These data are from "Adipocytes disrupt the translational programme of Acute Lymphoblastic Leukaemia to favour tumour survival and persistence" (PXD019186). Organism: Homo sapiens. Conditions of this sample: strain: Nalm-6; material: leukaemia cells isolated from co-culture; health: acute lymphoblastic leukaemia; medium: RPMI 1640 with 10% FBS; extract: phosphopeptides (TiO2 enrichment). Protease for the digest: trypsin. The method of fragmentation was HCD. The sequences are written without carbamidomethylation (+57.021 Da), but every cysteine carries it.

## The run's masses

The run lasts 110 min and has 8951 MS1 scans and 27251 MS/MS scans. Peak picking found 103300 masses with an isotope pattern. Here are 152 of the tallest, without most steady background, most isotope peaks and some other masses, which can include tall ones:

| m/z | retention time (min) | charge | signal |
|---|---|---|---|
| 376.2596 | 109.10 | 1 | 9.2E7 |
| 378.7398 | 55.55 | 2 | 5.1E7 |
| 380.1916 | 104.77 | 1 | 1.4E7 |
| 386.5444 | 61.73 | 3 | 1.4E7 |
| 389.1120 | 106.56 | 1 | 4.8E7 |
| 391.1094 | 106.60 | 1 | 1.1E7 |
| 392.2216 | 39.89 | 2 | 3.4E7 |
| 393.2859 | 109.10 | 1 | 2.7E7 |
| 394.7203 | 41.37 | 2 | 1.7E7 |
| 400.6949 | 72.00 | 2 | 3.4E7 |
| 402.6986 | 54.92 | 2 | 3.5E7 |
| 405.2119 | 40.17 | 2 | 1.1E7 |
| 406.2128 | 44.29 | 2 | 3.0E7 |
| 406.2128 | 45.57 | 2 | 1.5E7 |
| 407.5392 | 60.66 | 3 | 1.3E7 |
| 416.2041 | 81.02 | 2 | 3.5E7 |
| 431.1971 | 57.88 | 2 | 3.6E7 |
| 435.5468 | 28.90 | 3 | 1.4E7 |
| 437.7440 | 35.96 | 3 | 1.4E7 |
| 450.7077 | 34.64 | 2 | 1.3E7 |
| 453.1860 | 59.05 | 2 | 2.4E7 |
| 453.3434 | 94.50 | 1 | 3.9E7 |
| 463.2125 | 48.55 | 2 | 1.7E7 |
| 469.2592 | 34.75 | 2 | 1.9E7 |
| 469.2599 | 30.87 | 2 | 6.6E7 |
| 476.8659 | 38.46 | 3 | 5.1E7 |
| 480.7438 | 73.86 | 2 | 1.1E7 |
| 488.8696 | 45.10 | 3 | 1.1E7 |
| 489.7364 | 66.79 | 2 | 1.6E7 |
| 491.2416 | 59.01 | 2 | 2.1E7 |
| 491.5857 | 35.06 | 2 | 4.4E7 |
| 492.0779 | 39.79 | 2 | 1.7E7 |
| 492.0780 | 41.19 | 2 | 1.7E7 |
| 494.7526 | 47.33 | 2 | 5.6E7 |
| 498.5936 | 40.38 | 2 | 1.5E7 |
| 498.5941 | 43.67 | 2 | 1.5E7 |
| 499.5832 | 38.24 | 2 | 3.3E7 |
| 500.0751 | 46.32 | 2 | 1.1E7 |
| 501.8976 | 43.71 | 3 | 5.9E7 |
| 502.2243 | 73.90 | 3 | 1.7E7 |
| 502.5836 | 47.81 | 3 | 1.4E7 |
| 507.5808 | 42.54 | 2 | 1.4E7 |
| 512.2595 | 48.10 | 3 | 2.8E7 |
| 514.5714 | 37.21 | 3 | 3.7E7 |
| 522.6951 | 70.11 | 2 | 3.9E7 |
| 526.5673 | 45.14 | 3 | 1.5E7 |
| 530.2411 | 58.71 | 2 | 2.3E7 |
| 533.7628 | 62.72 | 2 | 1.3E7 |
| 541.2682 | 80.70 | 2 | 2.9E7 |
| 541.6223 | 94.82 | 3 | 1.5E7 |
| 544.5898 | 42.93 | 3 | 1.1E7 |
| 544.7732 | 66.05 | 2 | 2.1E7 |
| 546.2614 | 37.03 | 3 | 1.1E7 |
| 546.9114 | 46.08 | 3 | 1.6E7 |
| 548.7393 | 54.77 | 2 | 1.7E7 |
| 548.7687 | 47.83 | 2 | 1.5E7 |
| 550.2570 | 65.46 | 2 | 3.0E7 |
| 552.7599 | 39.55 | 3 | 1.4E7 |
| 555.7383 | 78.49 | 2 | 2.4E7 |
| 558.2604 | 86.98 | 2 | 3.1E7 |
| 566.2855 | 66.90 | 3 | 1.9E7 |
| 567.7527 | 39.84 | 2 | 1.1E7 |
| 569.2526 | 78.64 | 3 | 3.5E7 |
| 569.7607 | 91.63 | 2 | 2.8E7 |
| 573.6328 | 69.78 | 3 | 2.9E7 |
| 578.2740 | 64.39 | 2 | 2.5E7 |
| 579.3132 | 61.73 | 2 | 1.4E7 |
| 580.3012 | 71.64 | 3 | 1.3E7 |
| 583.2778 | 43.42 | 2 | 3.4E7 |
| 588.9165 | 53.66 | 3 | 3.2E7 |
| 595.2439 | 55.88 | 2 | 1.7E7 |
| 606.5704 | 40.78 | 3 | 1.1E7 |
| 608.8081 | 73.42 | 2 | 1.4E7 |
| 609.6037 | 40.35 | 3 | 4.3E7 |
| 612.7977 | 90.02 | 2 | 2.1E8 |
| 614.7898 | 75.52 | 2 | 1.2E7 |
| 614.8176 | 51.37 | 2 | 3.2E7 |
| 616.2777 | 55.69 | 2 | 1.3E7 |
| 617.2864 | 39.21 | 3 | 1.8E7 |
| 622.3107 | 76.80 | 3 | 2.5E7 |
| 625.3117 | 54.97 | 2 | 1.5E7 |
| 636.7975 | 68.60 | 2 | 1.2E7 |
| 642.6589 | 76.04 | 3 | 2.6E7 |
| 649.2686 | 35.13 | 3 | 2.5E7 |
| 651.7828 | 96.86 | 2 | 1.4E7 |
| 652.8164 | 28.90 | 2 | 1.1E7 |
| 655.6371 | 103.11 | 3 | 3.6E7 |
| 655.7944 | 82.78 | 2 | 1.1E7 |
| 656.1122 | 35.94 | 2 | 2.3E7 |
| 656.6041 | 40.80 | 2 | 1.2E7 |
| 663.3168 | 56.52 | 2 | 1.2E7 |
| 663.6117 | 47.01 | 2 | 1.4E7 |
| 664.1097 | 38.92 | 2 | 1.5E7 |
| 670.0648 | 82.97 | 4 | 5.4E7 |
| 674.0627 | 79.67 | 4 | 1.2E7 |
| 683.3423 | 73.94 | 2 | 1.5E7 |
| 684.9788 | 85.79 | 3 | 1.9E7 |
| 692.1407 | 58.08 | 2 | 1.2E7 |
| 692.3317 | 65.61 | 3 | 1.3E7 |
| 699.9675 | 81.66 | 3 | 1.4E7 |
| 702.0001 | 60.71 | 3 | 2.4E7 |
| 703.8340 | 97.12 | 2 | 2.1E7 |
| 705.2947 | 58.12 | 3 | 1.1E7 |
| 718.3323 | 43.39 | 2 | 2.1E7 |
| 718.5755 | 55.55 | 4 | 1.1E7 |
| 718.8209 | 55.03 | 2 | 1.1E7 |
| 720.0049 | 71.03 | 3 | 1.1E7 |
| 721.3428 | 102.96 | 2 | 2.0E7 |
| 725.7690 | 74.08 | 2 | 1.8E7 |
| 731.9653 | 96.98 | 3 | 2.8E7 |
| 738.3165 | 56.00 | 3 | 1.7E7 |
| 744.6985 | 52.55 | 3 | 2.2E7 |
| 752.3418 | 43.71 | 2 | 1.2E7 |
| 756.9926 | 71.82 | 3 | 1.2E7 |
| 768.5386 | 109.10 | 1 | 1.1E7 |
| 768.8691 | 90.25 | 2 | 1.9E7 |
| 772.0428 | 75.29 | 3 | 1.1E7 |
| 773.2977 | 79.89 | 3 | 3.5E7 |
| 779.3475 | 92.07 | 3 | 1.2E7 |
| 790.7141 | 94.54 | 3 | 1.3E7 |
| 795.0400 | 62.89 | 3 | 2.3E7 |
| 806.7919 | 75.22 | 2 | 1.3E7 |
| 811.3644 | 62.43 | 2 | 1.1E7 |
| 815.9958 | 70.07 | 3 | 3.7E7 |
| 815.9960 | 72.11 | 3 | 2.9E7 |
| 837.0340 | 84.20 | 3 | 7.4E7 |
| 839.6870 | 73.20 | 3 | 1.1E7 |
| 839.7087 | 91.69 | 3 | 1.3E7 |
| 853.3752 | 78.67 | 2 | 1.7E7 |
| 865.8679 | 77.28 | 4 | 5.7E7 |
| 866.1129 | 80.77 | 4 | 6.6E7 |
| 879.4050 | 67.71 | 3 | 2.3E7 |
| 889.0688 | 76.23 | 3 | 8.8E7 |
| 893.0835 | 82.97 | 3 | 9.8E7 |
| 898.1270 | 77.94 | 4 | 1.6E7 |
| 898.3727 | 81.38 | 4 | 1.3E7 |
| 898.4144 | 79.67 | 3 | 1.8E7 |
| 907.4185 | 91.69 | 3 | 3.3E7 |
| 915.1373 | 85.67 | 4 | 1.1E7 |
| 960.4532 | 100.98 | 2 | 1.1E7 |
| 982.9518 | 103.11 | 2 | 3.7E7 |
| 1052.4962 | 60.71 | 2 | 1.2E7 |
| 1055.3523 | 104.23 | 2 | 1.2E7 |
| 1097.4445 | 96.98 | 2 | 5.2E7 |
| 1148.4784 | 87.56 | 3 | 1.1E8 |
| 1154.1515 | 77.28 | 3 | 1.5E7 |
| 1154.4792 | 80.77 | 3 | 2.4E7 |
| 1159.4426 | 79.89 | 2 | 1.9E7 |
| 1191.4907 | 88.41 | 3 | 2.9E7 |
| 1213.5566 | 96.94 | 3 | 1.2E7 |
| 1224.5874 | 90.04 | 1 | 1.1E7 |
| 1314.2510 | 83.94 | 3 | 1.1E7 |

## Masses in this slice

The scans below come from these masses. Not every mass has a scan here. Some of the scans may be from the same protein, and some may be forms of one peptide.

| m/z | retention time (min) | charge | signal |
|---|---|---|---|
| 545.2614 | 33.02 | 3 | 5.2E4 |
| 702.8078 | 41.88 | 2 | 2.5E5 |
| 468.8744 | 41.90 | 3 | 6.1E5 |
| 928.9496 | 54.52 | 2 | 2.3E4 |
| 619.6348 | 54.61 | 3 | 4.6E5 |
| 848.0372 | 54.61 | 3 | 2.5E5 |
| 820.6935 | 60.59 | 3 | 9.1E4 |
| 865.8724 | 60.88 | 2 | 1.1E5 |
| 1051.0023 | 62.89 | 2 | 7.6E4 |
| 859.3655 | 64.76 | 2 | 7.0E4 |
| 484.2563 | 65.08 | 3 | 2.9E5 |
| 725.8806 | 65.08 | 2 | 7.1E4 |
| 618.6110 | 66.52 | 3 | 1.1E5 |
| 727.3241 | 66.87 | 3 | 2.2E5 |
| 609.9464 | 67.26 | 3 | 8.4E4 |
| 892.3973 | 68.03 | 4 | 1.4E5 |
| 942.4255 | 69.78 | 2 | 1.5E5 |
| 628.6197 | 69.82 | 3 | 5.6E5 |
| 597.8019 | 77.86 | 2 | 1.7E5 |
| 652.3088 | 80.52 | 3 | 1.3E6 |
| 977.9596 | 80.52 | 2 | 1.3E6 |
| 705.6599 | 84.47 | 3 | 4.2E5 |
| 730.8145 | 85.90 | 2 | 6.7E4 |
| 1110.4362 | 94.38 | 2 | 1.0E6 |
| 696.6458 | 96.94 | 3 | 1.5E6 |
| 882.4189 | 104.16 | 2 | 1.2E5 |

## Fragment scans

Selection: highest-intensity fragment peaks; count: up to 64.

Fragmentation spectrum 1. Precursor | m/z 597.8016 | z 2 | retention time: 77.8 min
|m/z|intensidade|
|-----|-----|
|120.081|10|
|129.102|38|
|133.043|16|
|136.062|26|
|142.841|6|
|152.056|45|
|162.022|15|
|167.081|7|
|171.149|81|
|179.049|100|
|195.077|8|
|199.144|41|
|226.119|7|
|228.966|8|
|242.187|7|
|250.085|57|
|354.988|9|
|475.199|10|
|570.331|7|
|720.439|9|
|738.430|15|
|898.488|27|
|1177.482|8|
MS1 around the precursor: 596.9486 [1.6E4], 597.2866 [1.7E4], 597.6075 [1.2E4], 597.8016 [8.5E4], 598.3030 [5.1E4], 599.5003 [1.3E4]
Ions assigned: [(179.049, "y1"), (171.149, "a2"), (250.085, "y2"), (199.144, "b2"), (898.488, "y8-98"), (133.043, "immonium C(cam)"), (475.199, "y4"), (226.119, "int(PQ)"), (242.187, "int(IK)")]
Putative peptide: VVIKLS[Phospho]PQAC - 85%
From: Zinc finger protein 318 (ZNF318, Q5VUA4)

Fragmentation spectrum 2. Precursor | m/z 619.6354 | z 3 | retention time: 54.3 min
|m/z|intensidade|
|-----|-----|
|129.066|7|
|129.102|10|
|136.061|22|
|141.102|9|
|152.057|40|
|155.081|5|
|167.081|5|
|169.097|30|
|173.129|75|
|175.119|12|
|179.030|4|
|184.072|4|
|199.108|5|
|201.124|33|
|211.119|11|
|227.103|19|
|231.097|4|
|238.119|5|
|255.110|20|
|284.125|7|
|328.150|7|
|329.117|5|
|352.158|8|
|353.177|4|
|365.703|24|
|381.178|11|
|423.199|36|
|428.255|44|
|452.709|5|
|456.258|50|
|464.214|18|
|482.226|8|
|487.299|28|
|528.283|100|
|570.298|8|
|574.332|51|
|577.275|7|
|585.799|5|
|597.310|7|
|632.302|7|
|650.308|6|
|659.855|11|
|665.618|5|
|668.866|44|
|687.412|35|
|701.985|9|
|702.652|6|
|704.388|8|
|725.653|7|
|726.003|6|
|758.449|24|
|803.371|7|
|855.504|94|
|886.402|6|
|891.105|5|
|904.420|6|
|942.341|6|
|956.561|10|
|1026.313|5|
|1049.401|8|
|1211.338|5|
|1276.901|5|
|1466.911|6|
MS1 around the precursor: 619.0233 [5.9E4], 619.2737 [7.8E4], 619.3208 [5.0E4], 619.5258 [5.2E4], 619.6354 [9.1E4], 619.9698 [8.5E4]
Ions assigned: [(855.504, "y8"), (173.129, "int(IS-28)"), (574.332, "y5"), (668.866, "y13(2+)"), (428.255, "y8(2+)"), (423.199, "b6-98"), (687.412, "y6"), (201.124, "int(IS)"), (169.097, "int(PA)"), (487.299, "y4"), (758.449, "y7"), (255.110, "b4-98"), (227.103, "int(PE)"), (175.119, "y1"), (381.178, "int(PGPE)"), (659.855, "y13-18(2+)"), (956.561, "y9"), (141.102, "int(PA-28)"), (352.158, "b5-98"), (704.388, "y14(2+)"), (482.226, "int(PGPET)"), (803.371, "b10-98"), (129.066, "b2"), (328.150, "int(PET)"), (284.125, "int(GPE)"), (577.275, "b8-98"), (904.420, "b11-98"), (199.108, "int(TP)"), (155.081, "int(PG)"), (231.097, "int(ET)")]
Putative peptide: AGGS[Phospho]PAPGPETPAISPSKR - 99%
From: Deoxyuridine 5'-triphosphate nucleotidohydrolase, mitochondrial (DUT, P33316)

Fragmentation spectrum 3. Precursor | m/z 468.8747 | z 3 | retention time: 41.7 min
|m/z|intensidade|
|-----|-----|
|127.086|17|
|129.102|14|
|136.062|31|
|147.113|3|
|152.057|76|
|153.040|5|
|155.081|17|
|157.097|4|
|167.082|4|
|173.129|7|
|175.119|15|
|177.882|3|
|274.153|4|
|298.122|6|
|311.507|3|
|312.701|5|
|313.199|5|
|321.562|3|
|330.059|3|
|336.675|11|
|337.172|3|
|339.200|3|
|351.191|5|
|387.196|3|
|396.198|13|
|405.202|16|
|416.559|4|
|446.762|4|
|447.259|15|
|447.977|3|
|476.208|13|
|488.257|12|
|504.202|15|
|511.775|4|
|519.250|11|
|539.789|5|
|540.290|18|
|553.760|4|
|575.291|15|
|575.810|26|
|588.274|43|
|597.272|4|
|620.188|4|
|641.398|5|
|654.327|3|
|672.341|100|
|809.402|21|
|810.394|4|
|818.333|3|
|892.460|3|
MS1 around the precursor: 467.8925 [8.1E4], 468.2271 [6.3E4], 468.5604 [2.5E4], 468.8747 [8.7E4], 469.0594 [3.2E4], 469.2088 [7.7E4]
Ions assigned: [(672.341, "y7"), (809.402, "y8"), (405.202, "y8(2+)"), (175.119, "y1"), (575.291, "y6"), (396.198, "y8-18(2+)"), (488.257, "y5"), (519.250, "y10(2+)"), (336.675, "y7(2+)"), (173.129, "a2"), (597.272, "y12-98(2+)"), (553.760, "y11-98(2+)"), (654.327, "y7-18")]
Putative peptide: ISS[Phospho]PMHPSAGGQR - 95%; or IS[Phospho]SPMHPSAGGQR - 5%
From: Transcription elongation factor SPT5 (SUPT5H, O00267)

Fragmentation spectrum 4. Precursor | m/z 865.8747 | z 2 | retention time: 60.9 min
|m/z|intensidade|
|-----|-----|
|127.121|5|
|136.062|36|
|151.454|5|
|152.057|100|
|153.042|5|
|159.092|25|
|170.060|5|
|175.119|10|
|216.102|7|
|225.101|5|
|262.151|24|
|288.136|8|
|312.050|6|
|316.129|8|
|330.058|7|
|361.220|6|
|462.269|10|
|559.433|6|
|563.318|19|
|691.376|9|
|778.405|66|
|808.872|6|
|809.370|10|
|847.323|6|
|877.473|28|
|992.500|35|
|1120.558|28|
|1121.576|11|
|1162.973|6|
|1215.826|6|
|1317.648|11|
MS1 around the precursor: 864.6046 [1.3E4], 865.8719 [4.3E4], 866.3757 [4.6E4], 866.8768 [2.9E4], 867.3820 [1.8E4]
Ions assigned: [(778.405, "y7"), (992.500, "y9"), (877.473, "y8"), (1120.558, "y10"), (159.092, "immonium W"), (262.151, "y2"), (563.318, "y5"), (1317.648, "y12-98"), (462.269, "y4"), (175.119, "y1"), (691.376, "y6"), (316.129, "b2"), (288.136, "a2"), (361.220, "y3")]
Putative peptide: WES[Phospho]QQDVSQTTVSR - 99%
From: Kinesin-like protein KIF13B (KIF13B, Q9NQT8)

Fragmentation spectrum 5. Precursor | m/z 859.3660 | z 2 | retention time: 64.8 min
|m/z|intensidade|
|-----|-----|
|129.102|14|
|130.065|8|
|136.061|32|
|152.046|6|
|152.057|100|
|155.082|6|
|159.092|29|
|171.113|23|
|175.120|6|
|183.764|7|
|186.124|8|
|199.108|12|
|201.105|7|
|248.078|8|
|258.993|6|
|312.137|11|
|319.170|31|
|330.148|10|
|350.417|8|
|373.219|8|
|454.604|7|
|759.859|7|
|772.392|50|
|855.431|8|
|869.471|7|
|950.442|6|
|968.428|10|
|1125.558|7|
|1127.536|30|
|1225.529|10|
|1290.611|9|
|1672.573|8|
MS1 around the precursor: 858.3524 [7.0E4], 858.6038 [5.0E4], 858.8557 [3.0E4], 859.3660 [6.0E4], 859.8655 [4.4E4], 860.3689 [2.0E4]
Ions assigned: [(772.392, "y7"), (319.170, "y3"), (1127.536, "y11-98"), (171.113, "a2"), (199.108, "b2"), (312.137, "b3-18"), (330.148, "b3"), (1225.529, "y11"), (1290.611, "y12-98"), (855.431, "y8-98"), (759.859, "y14-98(2+)"), (175.120, "y1")]
Putative peptide: TPMYGSQT[Phospho]PLQDGSR - 90%; or TPMYGS[Phospho]QTPLQDGSR - 5%
From: Transcription elongation factor SPT5 (SUPT5H, O00267)

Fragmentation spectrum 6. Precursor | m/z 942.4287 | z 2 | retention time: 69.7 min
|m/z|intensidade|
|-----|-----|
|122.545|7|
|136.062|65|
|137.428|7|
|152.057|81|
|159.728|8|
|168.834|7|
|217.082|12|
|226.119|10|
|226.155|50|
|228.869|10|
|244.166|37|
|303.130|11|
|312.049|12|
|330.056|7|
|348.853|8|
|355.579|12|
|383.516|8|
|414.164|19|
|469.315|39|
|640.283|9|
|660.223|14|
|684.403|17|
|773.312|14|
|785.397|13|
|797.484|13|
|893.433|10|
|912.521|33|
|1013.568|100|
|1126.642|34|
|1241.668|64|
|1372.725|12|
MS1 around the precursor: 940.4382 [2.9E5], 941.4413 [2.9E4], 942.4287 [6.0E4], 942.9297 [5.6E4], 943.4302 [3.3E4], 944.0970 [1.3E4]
Ions assigned: [(1013.568, "y9"), (1241.668, "y11"), (226.155, "y2-18"), (469.315, "y4"), (244.166, "y2"), (1126.642, "y10"), (912.521, "y8"), (414.164, "b4-98"), (684.403, "y6"), (660.223, "b6-98"), (773.312, "b7-98"), (785.397, "y14-98(2+)"), (797.484, "y7"), (1372.725, "y12"), (217.082, "b2"), (893.433, "precursor-98(2+)")]
Putative peptide: SES[Phospho]QMDITDINTPKPK - 98%
From: Neprilysin (MME, P08473)

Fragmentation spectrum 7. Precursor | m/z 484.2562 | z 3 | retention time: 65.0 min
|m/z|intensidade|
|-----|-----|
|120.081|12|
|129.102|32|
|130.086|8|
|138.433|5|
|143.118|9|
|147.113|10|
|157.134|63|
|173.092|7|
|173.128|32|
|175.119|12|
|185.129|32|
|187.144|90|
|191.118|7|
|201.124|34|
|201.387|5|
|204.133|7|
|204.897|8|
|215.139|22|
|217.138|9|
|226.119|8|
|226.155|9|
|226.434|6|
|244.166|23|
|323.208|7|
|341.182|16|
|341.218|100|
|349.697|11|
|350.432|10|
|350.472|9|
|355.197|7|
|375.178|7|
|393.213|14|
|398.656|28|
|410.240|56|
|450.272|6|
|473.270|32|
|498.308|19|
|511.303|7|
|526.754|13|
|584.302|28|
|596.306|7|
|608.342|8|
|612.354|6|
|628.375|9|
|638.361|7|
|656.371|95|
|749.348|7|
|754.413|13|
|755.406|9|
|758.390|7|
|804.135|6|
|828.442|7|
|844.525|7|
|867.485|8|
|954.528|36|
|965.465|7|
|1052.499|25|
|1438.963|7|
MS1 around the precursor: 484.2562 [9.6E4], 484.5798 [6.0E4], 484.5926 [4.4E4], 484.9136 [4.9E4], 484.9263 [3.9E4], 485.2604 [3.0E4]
Ions assigned: [(341.218, "y3"), (157.134, "a2"), (410.240, "y4-98"), (954.528, "y9-98"), (129.102, "y1-18"), (185.129, "b2"), (1052.499, "y9"), (244.166, "y2"), (754.413, "y7-98"), (526.754, "y9(2+)"), (147.113, "y1"), (226.155, "y2-18"), (130.086, "y1-17"), (867.485, "y8-98"), (965.465, "y8"), (323.208, "y3-18")]
Putative peptide: IATISLESKS[Phospho]PPK - 85%; or IATISLES[Phospho]KSPPK - 10%
From: Histone-lysine N-methyltransferase, H3 lysine-79 specific (DOT1L, Q8TEK3)

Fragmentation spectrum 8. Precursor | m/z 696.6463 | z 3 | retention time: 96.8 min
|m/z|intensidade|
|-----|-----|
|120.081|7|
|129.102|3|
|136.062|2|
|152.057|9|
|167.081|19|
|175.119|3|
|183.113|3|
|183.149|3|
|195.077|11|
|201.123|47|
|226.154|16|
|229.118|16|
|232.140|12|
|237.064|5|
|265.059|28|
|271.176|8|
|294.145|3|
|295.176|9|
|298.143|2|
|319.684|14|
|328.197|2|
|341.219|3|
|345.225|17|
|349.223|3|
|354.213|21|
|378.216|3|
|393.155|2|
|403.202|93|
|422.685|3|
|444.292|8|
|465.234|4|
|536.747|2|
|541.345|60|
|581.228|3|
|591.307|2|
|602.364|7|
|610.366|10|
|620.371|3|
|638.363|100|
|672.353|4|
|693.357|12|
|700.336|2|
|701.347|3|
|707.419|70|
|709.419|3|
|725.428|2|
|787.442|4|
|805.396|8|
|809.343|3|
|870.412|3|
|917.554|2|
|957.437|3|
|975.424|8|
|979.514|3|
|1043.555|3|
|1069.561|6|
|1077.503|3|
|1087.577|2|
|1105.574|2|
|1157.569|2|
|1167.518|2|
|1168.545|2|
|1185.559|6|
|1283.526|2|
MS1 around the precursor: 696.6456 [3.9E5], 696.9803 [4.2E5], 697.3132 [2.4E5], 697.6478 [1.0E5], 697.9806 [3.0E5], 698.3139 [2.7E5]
Ions assigned: [(403.202, "y7(2+)"), (707.419, "y7-98"), (541.345, "y5"), (201.123, "a2"), (265.059, "int(S[Phospho]P)"), (354.213, "y7-98(2+)"), (345.225, "y3"), (226.154, "int(PK)"), (229.118, "b2"), (232.140, "y2"), (610.366, "y6-98"), (805.396, "y7"), (271.176, "y5(2+)"), (975.424, "b9-98"), (444.292, "y4"), (1185.559, "b11-98"), (237.064, "int(S[Phospho]P-28)"), (175.119, "y1"), (809.343, "b7"), (917.554, "y9-98"), (393.155, "int(S[Phospho]PK)"), (591.307, "y11-98(2+)"), (1283.526, "b11"), (298.143, "b3-18"), (328.197, "y3-17")]
Putative peptide: DLSTS[Phospho]PKPS[Phospho]PIPS[Phospho]PVLGR - 45%; or DLS[Phospho]TSPKPS[Phospho]PIPS[Phospho]PVLGR - 35%; or DLST[Phospho]SPKPS[Phospho]PIPS[Phospho]PVLGR - 15%
From: EH domain-binding protein 1 (EHBP1, Q8NDI1)

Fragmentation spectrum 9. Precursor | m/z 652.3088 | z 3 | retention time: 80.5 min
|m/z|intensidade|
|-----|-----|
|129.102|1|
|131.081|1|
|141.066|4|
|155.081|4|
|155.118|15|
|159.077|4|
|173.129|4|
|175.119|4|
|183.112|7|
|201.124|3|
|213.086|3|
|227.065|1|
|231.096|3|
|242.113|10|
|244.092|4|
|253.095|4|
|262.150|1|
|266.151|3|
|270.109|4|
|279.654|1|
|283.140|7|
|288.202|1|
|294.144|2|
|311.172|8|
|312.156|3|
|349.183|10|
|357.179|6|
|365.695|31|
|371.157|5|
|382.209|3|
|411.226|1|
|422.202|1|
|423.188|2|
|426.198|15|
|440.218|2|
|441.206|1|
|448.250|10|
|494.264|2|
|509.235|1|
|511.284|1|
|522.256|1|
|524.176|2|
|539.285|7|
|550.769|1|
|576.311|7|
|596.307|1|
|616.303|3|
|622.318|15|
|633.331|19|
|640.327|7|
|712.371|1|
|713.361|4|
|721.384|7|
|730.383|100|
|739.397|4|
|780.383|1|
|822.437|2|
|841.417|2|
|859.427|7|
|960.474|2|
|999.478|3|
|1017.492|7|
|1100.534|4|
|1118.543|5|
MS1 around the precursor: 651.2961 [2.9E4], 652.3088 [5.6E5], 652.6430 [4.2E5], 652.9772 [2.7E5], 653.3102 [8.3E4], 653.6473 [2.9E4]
Ions assigned: [(730.383, "y7"), (365.695, "y7(2+)"), (633.331, "y6"), (426.198, "b4-98"), (349.183, "y3"), (448.250, "y4"), (311.172, "b3-98"), (283.140, "int(PGQ)"), (576.311, "y5"), (1017.492, "y10"), (539.285, "b5-98"), (640.327, "b6-98"), (183.112, "b2-98"), (859.427, "y8"), (357.179, "y7-17(2+)"), (1118.543, "y11"), (713.361, "y7-17"), (159.077, "int(TG)"), (244.092, "int(QD)"), (141.066, "int(TG-18)"), (175.119, "y1"), (173.129, "int(TV-28)"), (253.095, "a2"), (1100.534, "y11-18"), (155.081, "int(PG)"), (739.397, "b7-98"), (382.209, "int(PGQV)"), (616.303, "y6-17"), (231.096, "int(TE)"), (201.124, "int(TV)"), (999.478, "y10-18"), (213.086, "int(TE-18)"), (841.417, "y8-18"), (960.474, "y9"), (524.176, "b4"), (550.769, "y11-18(2+)"), (279.654, "y5-18(2+)"), (262.150, "y2"), (131.081, "int(TG-28)"), (712.371, "y7-18")]
Putative peptide: S[Phospho]IQDLTVTGTEPGQVSSR - 98%
From: Mitogen-activated protein kinase kinase kinase 7 (MAP3K7, O43318)

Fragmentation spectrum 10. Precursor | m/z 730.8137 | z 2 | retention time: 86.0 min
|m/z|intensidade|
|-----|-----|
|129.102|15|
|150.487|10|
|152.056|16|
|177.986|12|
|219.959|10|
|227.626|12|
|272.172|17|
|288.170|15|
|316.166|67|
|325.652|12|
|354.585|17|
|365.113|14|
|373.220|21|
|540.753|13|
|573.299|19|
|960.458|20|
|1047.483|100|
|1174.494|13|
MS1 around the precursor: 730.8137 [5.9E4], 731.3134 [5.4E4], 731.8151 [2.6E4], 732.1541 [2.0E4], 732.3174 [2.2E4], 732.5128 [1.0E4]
Ions assigned: [(1047.483, "y9"), (316.166, "b3-98"), (373.220, "y3"), (960.458, "y8"), (573.299, "y5"), (272.172, "y2")]
Putative peptide: S[Phospho]FVSSNWAETPR - 90%
From: RecQ-like DNA helicase BLM (BLM, P54132)

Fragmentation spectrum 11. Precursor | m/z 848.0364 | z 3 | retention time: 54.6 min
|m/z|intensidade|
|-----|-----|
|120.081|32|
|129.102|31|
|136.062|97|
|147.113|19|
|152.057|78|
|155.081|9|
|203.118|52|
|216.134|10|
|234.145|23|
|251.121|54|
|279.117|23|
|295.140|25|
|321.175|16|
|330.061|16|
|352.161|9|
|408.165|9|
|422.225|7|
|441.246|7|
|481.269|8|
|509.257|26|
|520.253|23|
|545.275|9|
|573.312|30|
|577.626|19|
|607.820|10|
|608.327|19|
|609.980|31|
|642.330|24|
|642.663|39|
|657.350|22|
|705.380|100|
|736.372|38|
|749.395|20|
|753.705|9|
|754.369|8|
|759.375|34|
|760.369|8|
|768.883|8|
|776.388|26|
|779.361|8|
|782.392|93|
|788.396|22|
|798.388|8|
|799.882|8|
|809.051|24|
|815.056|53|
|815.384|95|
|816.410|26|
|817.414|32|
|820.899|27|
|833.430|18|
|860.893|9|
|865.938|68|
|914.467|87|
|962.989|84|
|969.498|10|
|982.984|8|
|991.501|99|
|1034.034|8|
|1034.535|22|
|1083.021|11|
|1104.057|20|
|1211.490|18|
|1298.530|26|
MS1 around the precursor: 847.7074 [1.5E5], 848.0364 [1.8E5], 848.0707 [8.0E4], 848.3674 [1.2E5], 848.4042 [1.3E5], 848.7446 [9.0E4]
Ions assigned: [(705.380, "y7"), (815.384, "precursor-98(3+) 13C"), (251.121, "a2"), (815.056, "precursor-98(3+)"), (120.081, "immonium F"), (817.414, "y8-17 13C"), (129.102, "y1-18"), (573.312, "y11(2+)"), (509.257, "y5"), (816.410, "y8-17"), (1298.530, "b11-98"), (234.145, "y2"), (279.117, "b2"), (657.350, "y13-98(2+)"), (749.395, "y15-98(2+)"), (608.327, "y6"), (147.113, "y1"), (833.430, "y8"), (1211.490, "b10-18"), (321.175, "y3"), (1083.021, "y20-98(2+)"), (216.134, "y2-18"), (607.820, "y12-98(2+)"), (481.269, "y9(2+)"), (779.361, "b6"), (798.388, "y15(2+)"), (441.246, "int(PSKQ)"), (422.225, "y4")]
Putative peptide: FMEQSRS[Phospho]PSVS[Phospho]PSKQPVSTSSK picked at isotope +1 - 65%; or FMEQS[Phospho]RSPSVS[Phospho]PSKQPVSTSSK picked at isotope +1 - 10%; or FMEQSRS[Phospho]PS[Phospho]VSPSKQPVSTSSK picked at isotope +1 - 10%
From: Syndetin (VPS50, Q96JG6)

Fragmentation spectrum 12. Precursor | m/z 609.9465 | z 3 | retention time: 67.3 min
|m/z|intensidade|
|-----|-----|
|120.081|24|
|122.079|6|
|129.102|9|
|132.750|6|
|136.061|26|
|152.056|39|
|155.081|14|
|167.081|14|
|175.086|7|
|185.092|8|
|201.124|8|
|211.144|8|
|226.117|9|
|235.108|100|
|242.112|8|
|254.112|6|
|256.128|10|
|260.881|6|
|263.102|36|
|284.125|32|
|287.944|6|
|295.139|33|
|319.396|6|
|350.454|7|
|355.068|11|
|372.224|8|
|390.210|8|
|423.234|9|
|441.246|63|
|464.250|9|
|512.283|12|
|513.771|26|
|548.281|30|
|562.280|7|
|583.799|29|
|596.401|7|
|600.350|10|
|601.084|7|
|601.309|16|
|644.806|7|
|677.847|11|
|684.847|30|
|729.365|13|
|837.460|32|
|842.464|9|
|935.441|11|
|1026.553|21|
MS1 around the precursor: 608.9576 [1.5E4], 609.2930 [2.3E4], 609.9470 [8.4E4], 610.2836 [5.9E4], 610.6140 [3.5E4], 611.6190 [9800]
Ions assigned: [(235.108, "a2"), (263.102, "b2"), (684.847, "y13-98(2+)"), (548.281, "y10-98(2+)"), (583.799, "y11-98(2+)"), (513.771, "y9(2+)"), (120.081, "immonium F"), (1026.553, "y9"), (601.309, "y5"), (167.081, "int(PS-18)"), (729.365, "y6"), (842.464, "y7"), (464.250, "y4"), (201.124, "int(VT)"), (185.092, "int(PS)")]
Putative peptide: DFVTTAS[Phospho]PSLQHTTSR - 99%
From: Protein hinderin (KIAA1328, Q86T90)

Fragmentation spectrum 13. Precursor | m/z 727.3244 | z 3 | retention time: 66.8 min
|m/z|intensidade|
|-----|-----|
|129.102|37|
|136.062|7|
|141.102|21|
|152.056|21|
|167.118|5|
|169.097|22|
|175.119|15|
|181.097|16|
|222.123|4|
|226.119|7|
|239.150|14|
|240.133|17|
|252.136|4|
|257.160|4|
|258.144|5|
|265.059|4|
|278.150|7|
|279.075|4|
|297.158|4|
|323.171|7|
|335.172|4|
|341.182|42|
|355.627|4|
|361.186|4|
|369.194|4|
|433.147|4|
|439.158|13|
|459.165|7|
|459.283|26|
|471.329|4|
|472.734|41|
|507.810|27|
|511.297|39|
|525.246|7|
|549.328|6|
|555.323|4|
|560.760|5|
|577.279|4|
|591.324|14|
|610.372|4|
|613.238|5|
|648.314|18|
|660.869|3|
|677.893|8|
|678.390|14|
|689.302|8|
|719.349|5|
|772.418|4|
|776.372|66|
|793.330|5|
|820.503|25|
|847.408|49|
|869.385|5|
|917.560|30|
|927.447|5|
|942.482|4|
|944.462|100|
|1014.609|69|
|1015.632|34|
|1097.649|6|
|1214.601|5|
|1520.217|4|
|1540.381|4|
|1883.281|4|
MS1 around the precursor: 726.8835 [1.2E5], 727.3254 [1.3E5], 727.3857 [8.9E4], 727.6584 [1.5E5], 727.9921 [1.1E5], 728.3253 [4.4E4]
Ions assigned: [(944.462, "y9"), (776.372, "y7"), (847.408, "y8"), (341.182, "int(TAPA)"), (472.734, "y9(2+)"), (169.097, "b3-17(2+)"), (648.314, "y5"), (240.133, "b2-17"), (175.119, "y1"), (591.324, "b6-98"), (239.150, "b2-18"), (689.302, "b6"), (226.119, "int(QP)"), (719.349, "y6"), (869.385, "b8-98"), (577.279, "y4"), (297.158, "int(APAG)"), (279.075, "int(PT[Phospho])"), (265.059, "int(PS[Phospho])"), (433.147, "int(PS[Phospho]PA)"), (257.160, "b2")]
Putative peptide: KQPS[Phospho]PAPT[Phospho]PTAPAGAACLER - 95%
From: Transcription regulator protein BACH2 (BACH2, Q9BYV9)

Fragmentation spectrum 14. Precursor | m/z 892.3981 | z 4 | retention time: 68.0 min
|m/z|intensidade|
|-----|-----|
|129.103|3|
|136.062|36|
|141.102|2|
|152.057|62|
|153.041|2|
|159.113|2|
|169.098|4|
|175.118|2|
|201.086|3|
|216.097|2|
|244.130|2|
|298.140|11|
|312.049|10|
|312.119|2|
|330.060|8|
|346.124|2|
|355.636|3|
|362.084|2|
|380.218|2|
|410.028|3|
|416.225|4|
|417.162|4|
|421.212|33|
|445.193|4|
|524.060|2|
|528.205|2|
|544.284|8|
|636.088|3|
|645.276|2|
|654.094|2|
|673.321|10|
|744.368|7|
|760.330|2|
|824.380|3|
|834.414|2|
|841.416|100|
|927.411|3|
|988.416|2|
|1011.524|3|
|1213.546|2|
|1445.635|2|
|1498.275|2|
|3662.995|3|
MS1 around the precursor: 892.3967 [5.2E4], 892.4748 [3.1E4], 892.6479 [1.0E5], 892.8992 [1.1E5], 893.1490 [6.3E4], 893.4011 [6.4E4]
Ions assigned: [(841.416, "y8"), (421.212, "y8(2+)"), (298.140, "b3-18"), (673.321, "y6"), (544.284, "y5"), (744.368, "y7"), (416.225, "y4"), (169.098, "b2-18"), (445.193, "b4"), (417.162, "int(SEEA)"), (1011.524, "y10"), (201.086, "int(EA)"), (824.380, "y15(2+)"), (346.124, "int(SEE)"), (159.113, "a2"), (645.276, "b6"), (988.416, "b9"), (175.118, "y1"), (216.097, "int(SQ)")]
Putative peptide: VSEEAESQQQWDTSKGEQVS[Phospho]QNGLPAEQGSPR - 50%; or VSEEAESQQQWDTS[Phospho]KGEQVSQNGLPAEQGSPR - 25%; or VSEEAESQQQWDT[Phospho]SKGEQVSQNGLPAEQGSPR - 15%
From: Spectrin beta chain, non-erythrocytic 1 (SPTBN1, Q01082)

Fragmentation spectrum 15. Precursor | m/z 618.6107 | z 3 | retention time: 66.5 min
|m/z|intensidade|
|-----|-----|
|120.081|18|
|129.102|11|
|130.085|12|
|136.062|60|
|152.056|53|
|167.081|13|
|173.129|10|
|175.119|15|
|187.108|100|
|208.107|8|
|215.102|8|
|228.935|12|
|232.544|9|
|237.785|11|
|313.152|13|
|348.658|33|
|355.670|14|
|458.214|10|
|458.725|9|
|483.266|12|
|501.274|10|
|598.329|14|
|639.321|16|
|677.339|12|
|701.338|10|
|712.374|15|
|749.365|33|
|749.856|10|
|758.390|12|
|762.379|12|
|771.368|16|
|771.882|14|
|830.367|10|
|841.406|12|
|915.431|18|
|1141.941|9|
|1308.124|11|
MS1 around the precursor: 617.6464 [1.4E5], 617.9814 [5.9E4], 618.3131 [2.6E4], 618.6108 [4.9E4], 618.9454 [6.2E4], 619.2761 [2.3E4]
Ions assigned: [(187.108, "a2"), (348.658, "y6(2+)"), (120.081, "immonium F"), (915.431, "b8"), (639.321, "b6"), (771.368, "y15-98(2+)"), (175.119, "y1"), (712.374, "y8-98"), (598.329, "y6-98"), (313.152, "int(GGPT)"), (841.406, "y9-98"), (458.214, "b8(2+)"), (501.274, "y5-98"), (215.102, "b2")]
Putative peptide: DVGRPNFEEGGPTS[Phospho]VGR - 60%; or DVGRPNFEEGGPT[Phospho]SVGR - 30%
From: GRB10-interacting GYF protein 2 (GIGYF2, Q6Y7W6)

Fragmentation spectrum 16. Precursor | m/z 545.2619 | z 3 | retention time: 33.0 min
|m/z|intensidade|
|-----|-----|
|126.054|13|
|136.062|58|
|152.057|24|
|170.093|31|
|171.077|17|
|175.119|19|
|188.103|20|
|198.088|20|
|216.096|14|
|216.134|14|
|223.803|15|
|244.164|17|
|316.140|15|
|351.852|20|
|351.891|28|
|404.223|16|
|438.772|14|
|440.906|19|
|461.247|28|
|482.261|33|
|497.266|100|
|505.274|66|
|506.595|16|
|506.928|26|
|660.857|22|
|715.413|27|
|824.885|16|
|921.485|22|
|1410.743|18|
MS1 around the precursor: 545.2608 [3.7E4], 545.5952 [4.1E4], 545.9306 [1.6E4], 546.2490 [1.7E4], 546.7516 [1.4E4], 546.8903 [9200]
Ions assigned: [(505.274, "y5"), (461.247, "y9-98(2+)"), (715.413, "y7"), (660.857, "y13-98(2+)"), (921.485, "y9-98"), (198.088, "b2-18"), (188.103, "a2"), (175.119, "y1"), (404.223, "y4"), (216.096, "b2")]
Putative peptide: QSPSSKHS[Phospho]PLTASAR - 90%
From: Histone-lysine N-methyltransferase, H3 lysine-79 specific (DOT1L, Q8TEK3)

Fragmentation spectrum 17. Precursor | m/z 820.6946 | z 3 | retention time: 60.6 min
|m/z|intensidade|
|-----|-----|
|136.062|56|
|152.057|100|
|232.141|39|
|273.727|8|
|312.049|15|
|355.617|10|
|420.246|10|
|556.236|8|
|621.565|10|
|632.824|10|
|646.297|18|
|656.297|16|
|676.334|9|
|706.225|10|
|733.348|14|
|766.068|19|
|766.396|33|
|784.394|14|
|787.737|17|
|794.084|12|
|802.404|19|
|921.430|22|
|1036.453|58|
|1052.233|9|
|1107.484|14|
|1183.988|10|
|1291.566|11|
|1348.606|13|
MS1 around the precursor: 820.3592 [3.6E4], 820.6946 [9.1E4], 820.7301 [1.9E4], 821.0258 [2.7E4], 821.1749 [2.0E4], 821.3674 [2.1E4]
Ions assigned: [(1036.453, "y10"), (232.141, "y2"), (921.430, "y9"), (802.404, "b8"), (646.297, "y13(2+)"), (733.348, "y7"), (784.394, "b8-18"), (1107.484, "y11"), (1348.606, "y14"), (1291.566, "y13"), (676.334, "y6"), (556.236, "b11(2+)")]
Putative peptide: RASGLSTEGAT[Phospho]GPSADTSGSELDGR picked at isotope +1 - 30%; or RASGLS[Phospho]TEGATGPSADTSGSELDGR picked at isotope +1 - 25%; or RAS[Phospho]GLSTEGATGPSADTSGSELDGR picked at isotope +1 - 20%; or RASGLST[Phospho]EGATGPSADTSGSELDGR picked at isotope +1 - 10%
From: Neuroepithelial cell-transforming gene 1 protein (NET1, Q7Z628)

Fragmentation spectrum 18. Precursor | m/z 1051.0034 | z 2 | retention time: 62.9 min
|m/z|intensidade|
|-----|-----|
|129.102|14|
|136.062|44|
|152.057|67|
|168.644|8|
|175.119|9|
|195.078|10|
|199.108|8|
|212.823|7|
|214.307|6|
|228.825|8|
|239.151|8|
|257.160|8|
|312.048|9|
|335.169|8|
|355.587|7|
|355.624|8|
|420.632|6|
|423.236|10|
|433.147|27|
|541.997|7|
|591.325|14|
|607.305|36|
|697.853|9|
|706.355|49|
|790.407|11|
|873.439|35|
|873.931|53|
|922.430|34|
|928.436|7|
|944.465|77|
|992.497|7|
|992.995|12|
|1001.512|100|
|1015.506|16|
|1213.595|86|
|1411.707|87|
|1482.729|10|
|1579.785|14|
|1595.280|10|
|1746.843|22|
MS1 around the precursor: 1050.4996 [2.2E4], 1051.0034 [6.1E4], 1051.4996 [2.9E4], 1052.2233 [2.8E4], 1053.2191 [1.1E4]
Ions assigned: [(1001.512, "precursor-98(2+)"), (1411.707, "y14"), (1213.595, "y12"), (944.465, "y9"), (706.355, "y14(2+)"), (607.305, "y12(2+)"), (873.439, "y18-98(2+)"), (922.430, "y18(2+)"), (433.147, "int(PS[Phospho]PA)"), (1015.506, "y10"), (1579.785, "y16"), (591.325, "b6-98"), (790.407, "y16(2+)"), (423.236, "b4-98"), (1482.729, "y15"), (175.119, "y1"), (697.853, "y14-17(2+)"), (199.108, "int(PT)"), (239.151, "b2-18"), (257.160, "b2")]
Putative peptide: KQPS[Phospho]PAPTPTAPAGAACLER picked at isotope +1 - 90%
From: Transcription regulator protein BACH2 (BACH2, Q9BYV9)

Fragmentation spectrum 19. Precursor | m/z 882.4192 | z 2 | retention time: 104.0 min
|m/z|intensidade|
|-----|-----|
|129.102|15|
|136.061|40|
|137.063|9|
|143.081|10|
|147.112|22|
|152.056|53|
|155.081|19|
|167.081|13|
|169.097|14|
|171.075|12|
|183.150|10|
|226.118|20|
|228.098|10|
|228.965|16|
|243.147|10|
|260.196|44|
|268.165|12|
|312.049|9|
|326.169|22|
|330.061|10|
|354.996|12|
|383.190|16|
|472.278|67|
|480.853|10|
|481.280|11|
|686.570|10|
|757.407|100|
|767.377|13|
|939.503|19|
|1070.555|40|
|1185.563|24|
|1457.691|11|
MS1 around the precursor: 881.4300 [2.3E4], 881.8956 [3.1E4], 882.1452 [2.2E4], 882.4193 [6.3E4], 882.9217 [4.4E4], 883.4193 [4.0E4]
Ions assigned: [(757.407, "y7"), (472.278, "y4"), (260.196, "y2"), (1070.555, "y10-98"), (147.112, "y1"), (326.169, "int(PLD)"), (226.118, "int(AGP)"), (155.081, "int(GP)"), (383.190, "int(GPLD)"), (129.102, "y1-18"), (268.165, "int(GPL)"), (481.280, "b6"), (143.081, "b2")]
Putative peptide: AAAGPLDMS[Phospho]LPSTPDIK - 99%
From: Cyclic AMP-dependent transcription factor ATF-7 (ATF7, P17544)

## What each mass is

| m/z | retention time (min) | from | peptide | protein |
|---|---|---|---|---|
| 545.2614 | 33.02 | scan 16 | QSPSSKHS[Phospho]PLTASAR | DOT1L |
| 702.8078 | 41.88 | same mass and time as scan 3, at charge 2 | ISS[Phospho]PMHPSAGGQR (site uncertain) | SUPT5H |
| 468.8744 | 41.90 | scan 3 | ISS[Phospho]PMHPSAGGQR (site uncertain) | SUPT5H |
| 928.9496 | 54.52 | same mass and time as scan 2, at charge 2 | AGGS[Phospho]PAPGPETPAISPSKR | DUT |
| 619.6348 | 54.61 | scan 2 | AGGS[Phospho]PAPGPETPAISPSKR | DUT |
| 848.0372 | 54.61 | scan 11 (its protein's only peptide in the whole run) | FMEQSRS[Phospho]PSVS[Phospho]PSKQPVSTSSK picked at isotope +1 (site uncertain) | VPS50 (rests on one peptide) |
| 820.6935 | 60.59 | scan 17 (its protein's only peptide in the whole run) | RASGLSTEGAT[Phospho]GPSADTSGSELDGR picked at isotope +1 (site uncertain) | NET1 (rests on one peptide) |
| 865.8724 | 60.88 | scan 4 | WES[Phospho]QQDVSQTTVSR | KIF13B |
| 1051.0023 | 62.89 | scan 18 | KQPS[Phospho]PAPTPTAPAGAACLER picked at isotope +1 | BACH2 |
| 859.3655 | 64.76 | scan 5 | TPMYGSQT[Phospho]PLQDGSR (site uncertain) | SUPT5H |
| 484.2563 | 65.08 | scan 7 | IATISLESKS[Phospho]PPK (site uncertain) | DOT1L |
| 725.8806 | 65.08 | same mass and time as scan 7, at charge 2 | IATISLESKS[Phospho]PPK (site uncertain) | DOT1L |
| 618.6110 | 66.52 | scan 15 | DVGRPNFEEGGPTS[Phospho]VGR (site uncertain) | GIGYF2 |
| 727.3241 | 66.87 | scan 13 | KQPS[Phospho]PAPT[Phospho]PTAPAGAACLER | BACH2 |
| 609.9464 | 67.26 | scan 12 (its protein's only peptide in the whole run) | DFVTTAS[Phospho]PSLQHTTSR | KIAA1328 (rests on one peptide) |
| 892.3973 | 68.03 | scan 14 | VSEEAESQQQWDTSKGEQVS[Phospho]QNGLPAEQGSPR (site uncertain) | SPTBN1 |
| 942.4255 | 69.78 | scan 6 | SES[Phospho]QMDITDINTPKPK | MME |
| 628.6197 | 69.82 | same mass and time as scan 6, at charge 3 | SES[Phospho]QMDITDINTPKPK | MME |
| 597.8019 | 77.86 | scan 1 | VVIKLS[Phospho]PQAC | ZNF318 |
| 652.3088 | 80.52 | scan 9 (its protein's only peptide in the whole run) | S[Phospho]IQDLTVTGTEPGQVSSR | MAP3K7 (rests on one peptide) |
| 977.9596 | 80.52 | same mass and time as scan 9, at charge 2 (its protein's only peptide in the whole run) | S[Phospho]IQDLTVTGTEPGQVSSR | MAP3K7 (rests on one peptide) |
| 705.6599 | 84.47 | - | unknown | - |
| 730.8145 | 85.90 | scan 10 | S[Phospho]FVSSNWAETPR | BLM |
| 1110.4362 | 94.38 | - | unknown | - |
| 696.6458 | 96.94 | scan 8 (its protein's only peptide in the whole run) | DLSTS[Phospho]PKPS[Phospho]PIPS[Phospho]PVLGR (site uncertain) | EHBP1 (rests on one peptide) |
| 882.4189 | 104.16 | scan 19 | AAAGPLDMS[Phospho]LPSTPDIK | ATF7 |

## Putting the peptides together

- Scans 3 and 5: 2 peptides of Transcription elongation factor SPT5 (SUPT5H, O00267). These scans cover residues 669-681 and 784-798 of its 1087 residues.
- Scans 7 and 16: 2 peptides of Histone-lysine N-methyltransferase, H3 lysine-79 specific (DOT1L, Q8TEK3). These scans cover residues 1058-1072 and 1204-1216 of its 1537 residues.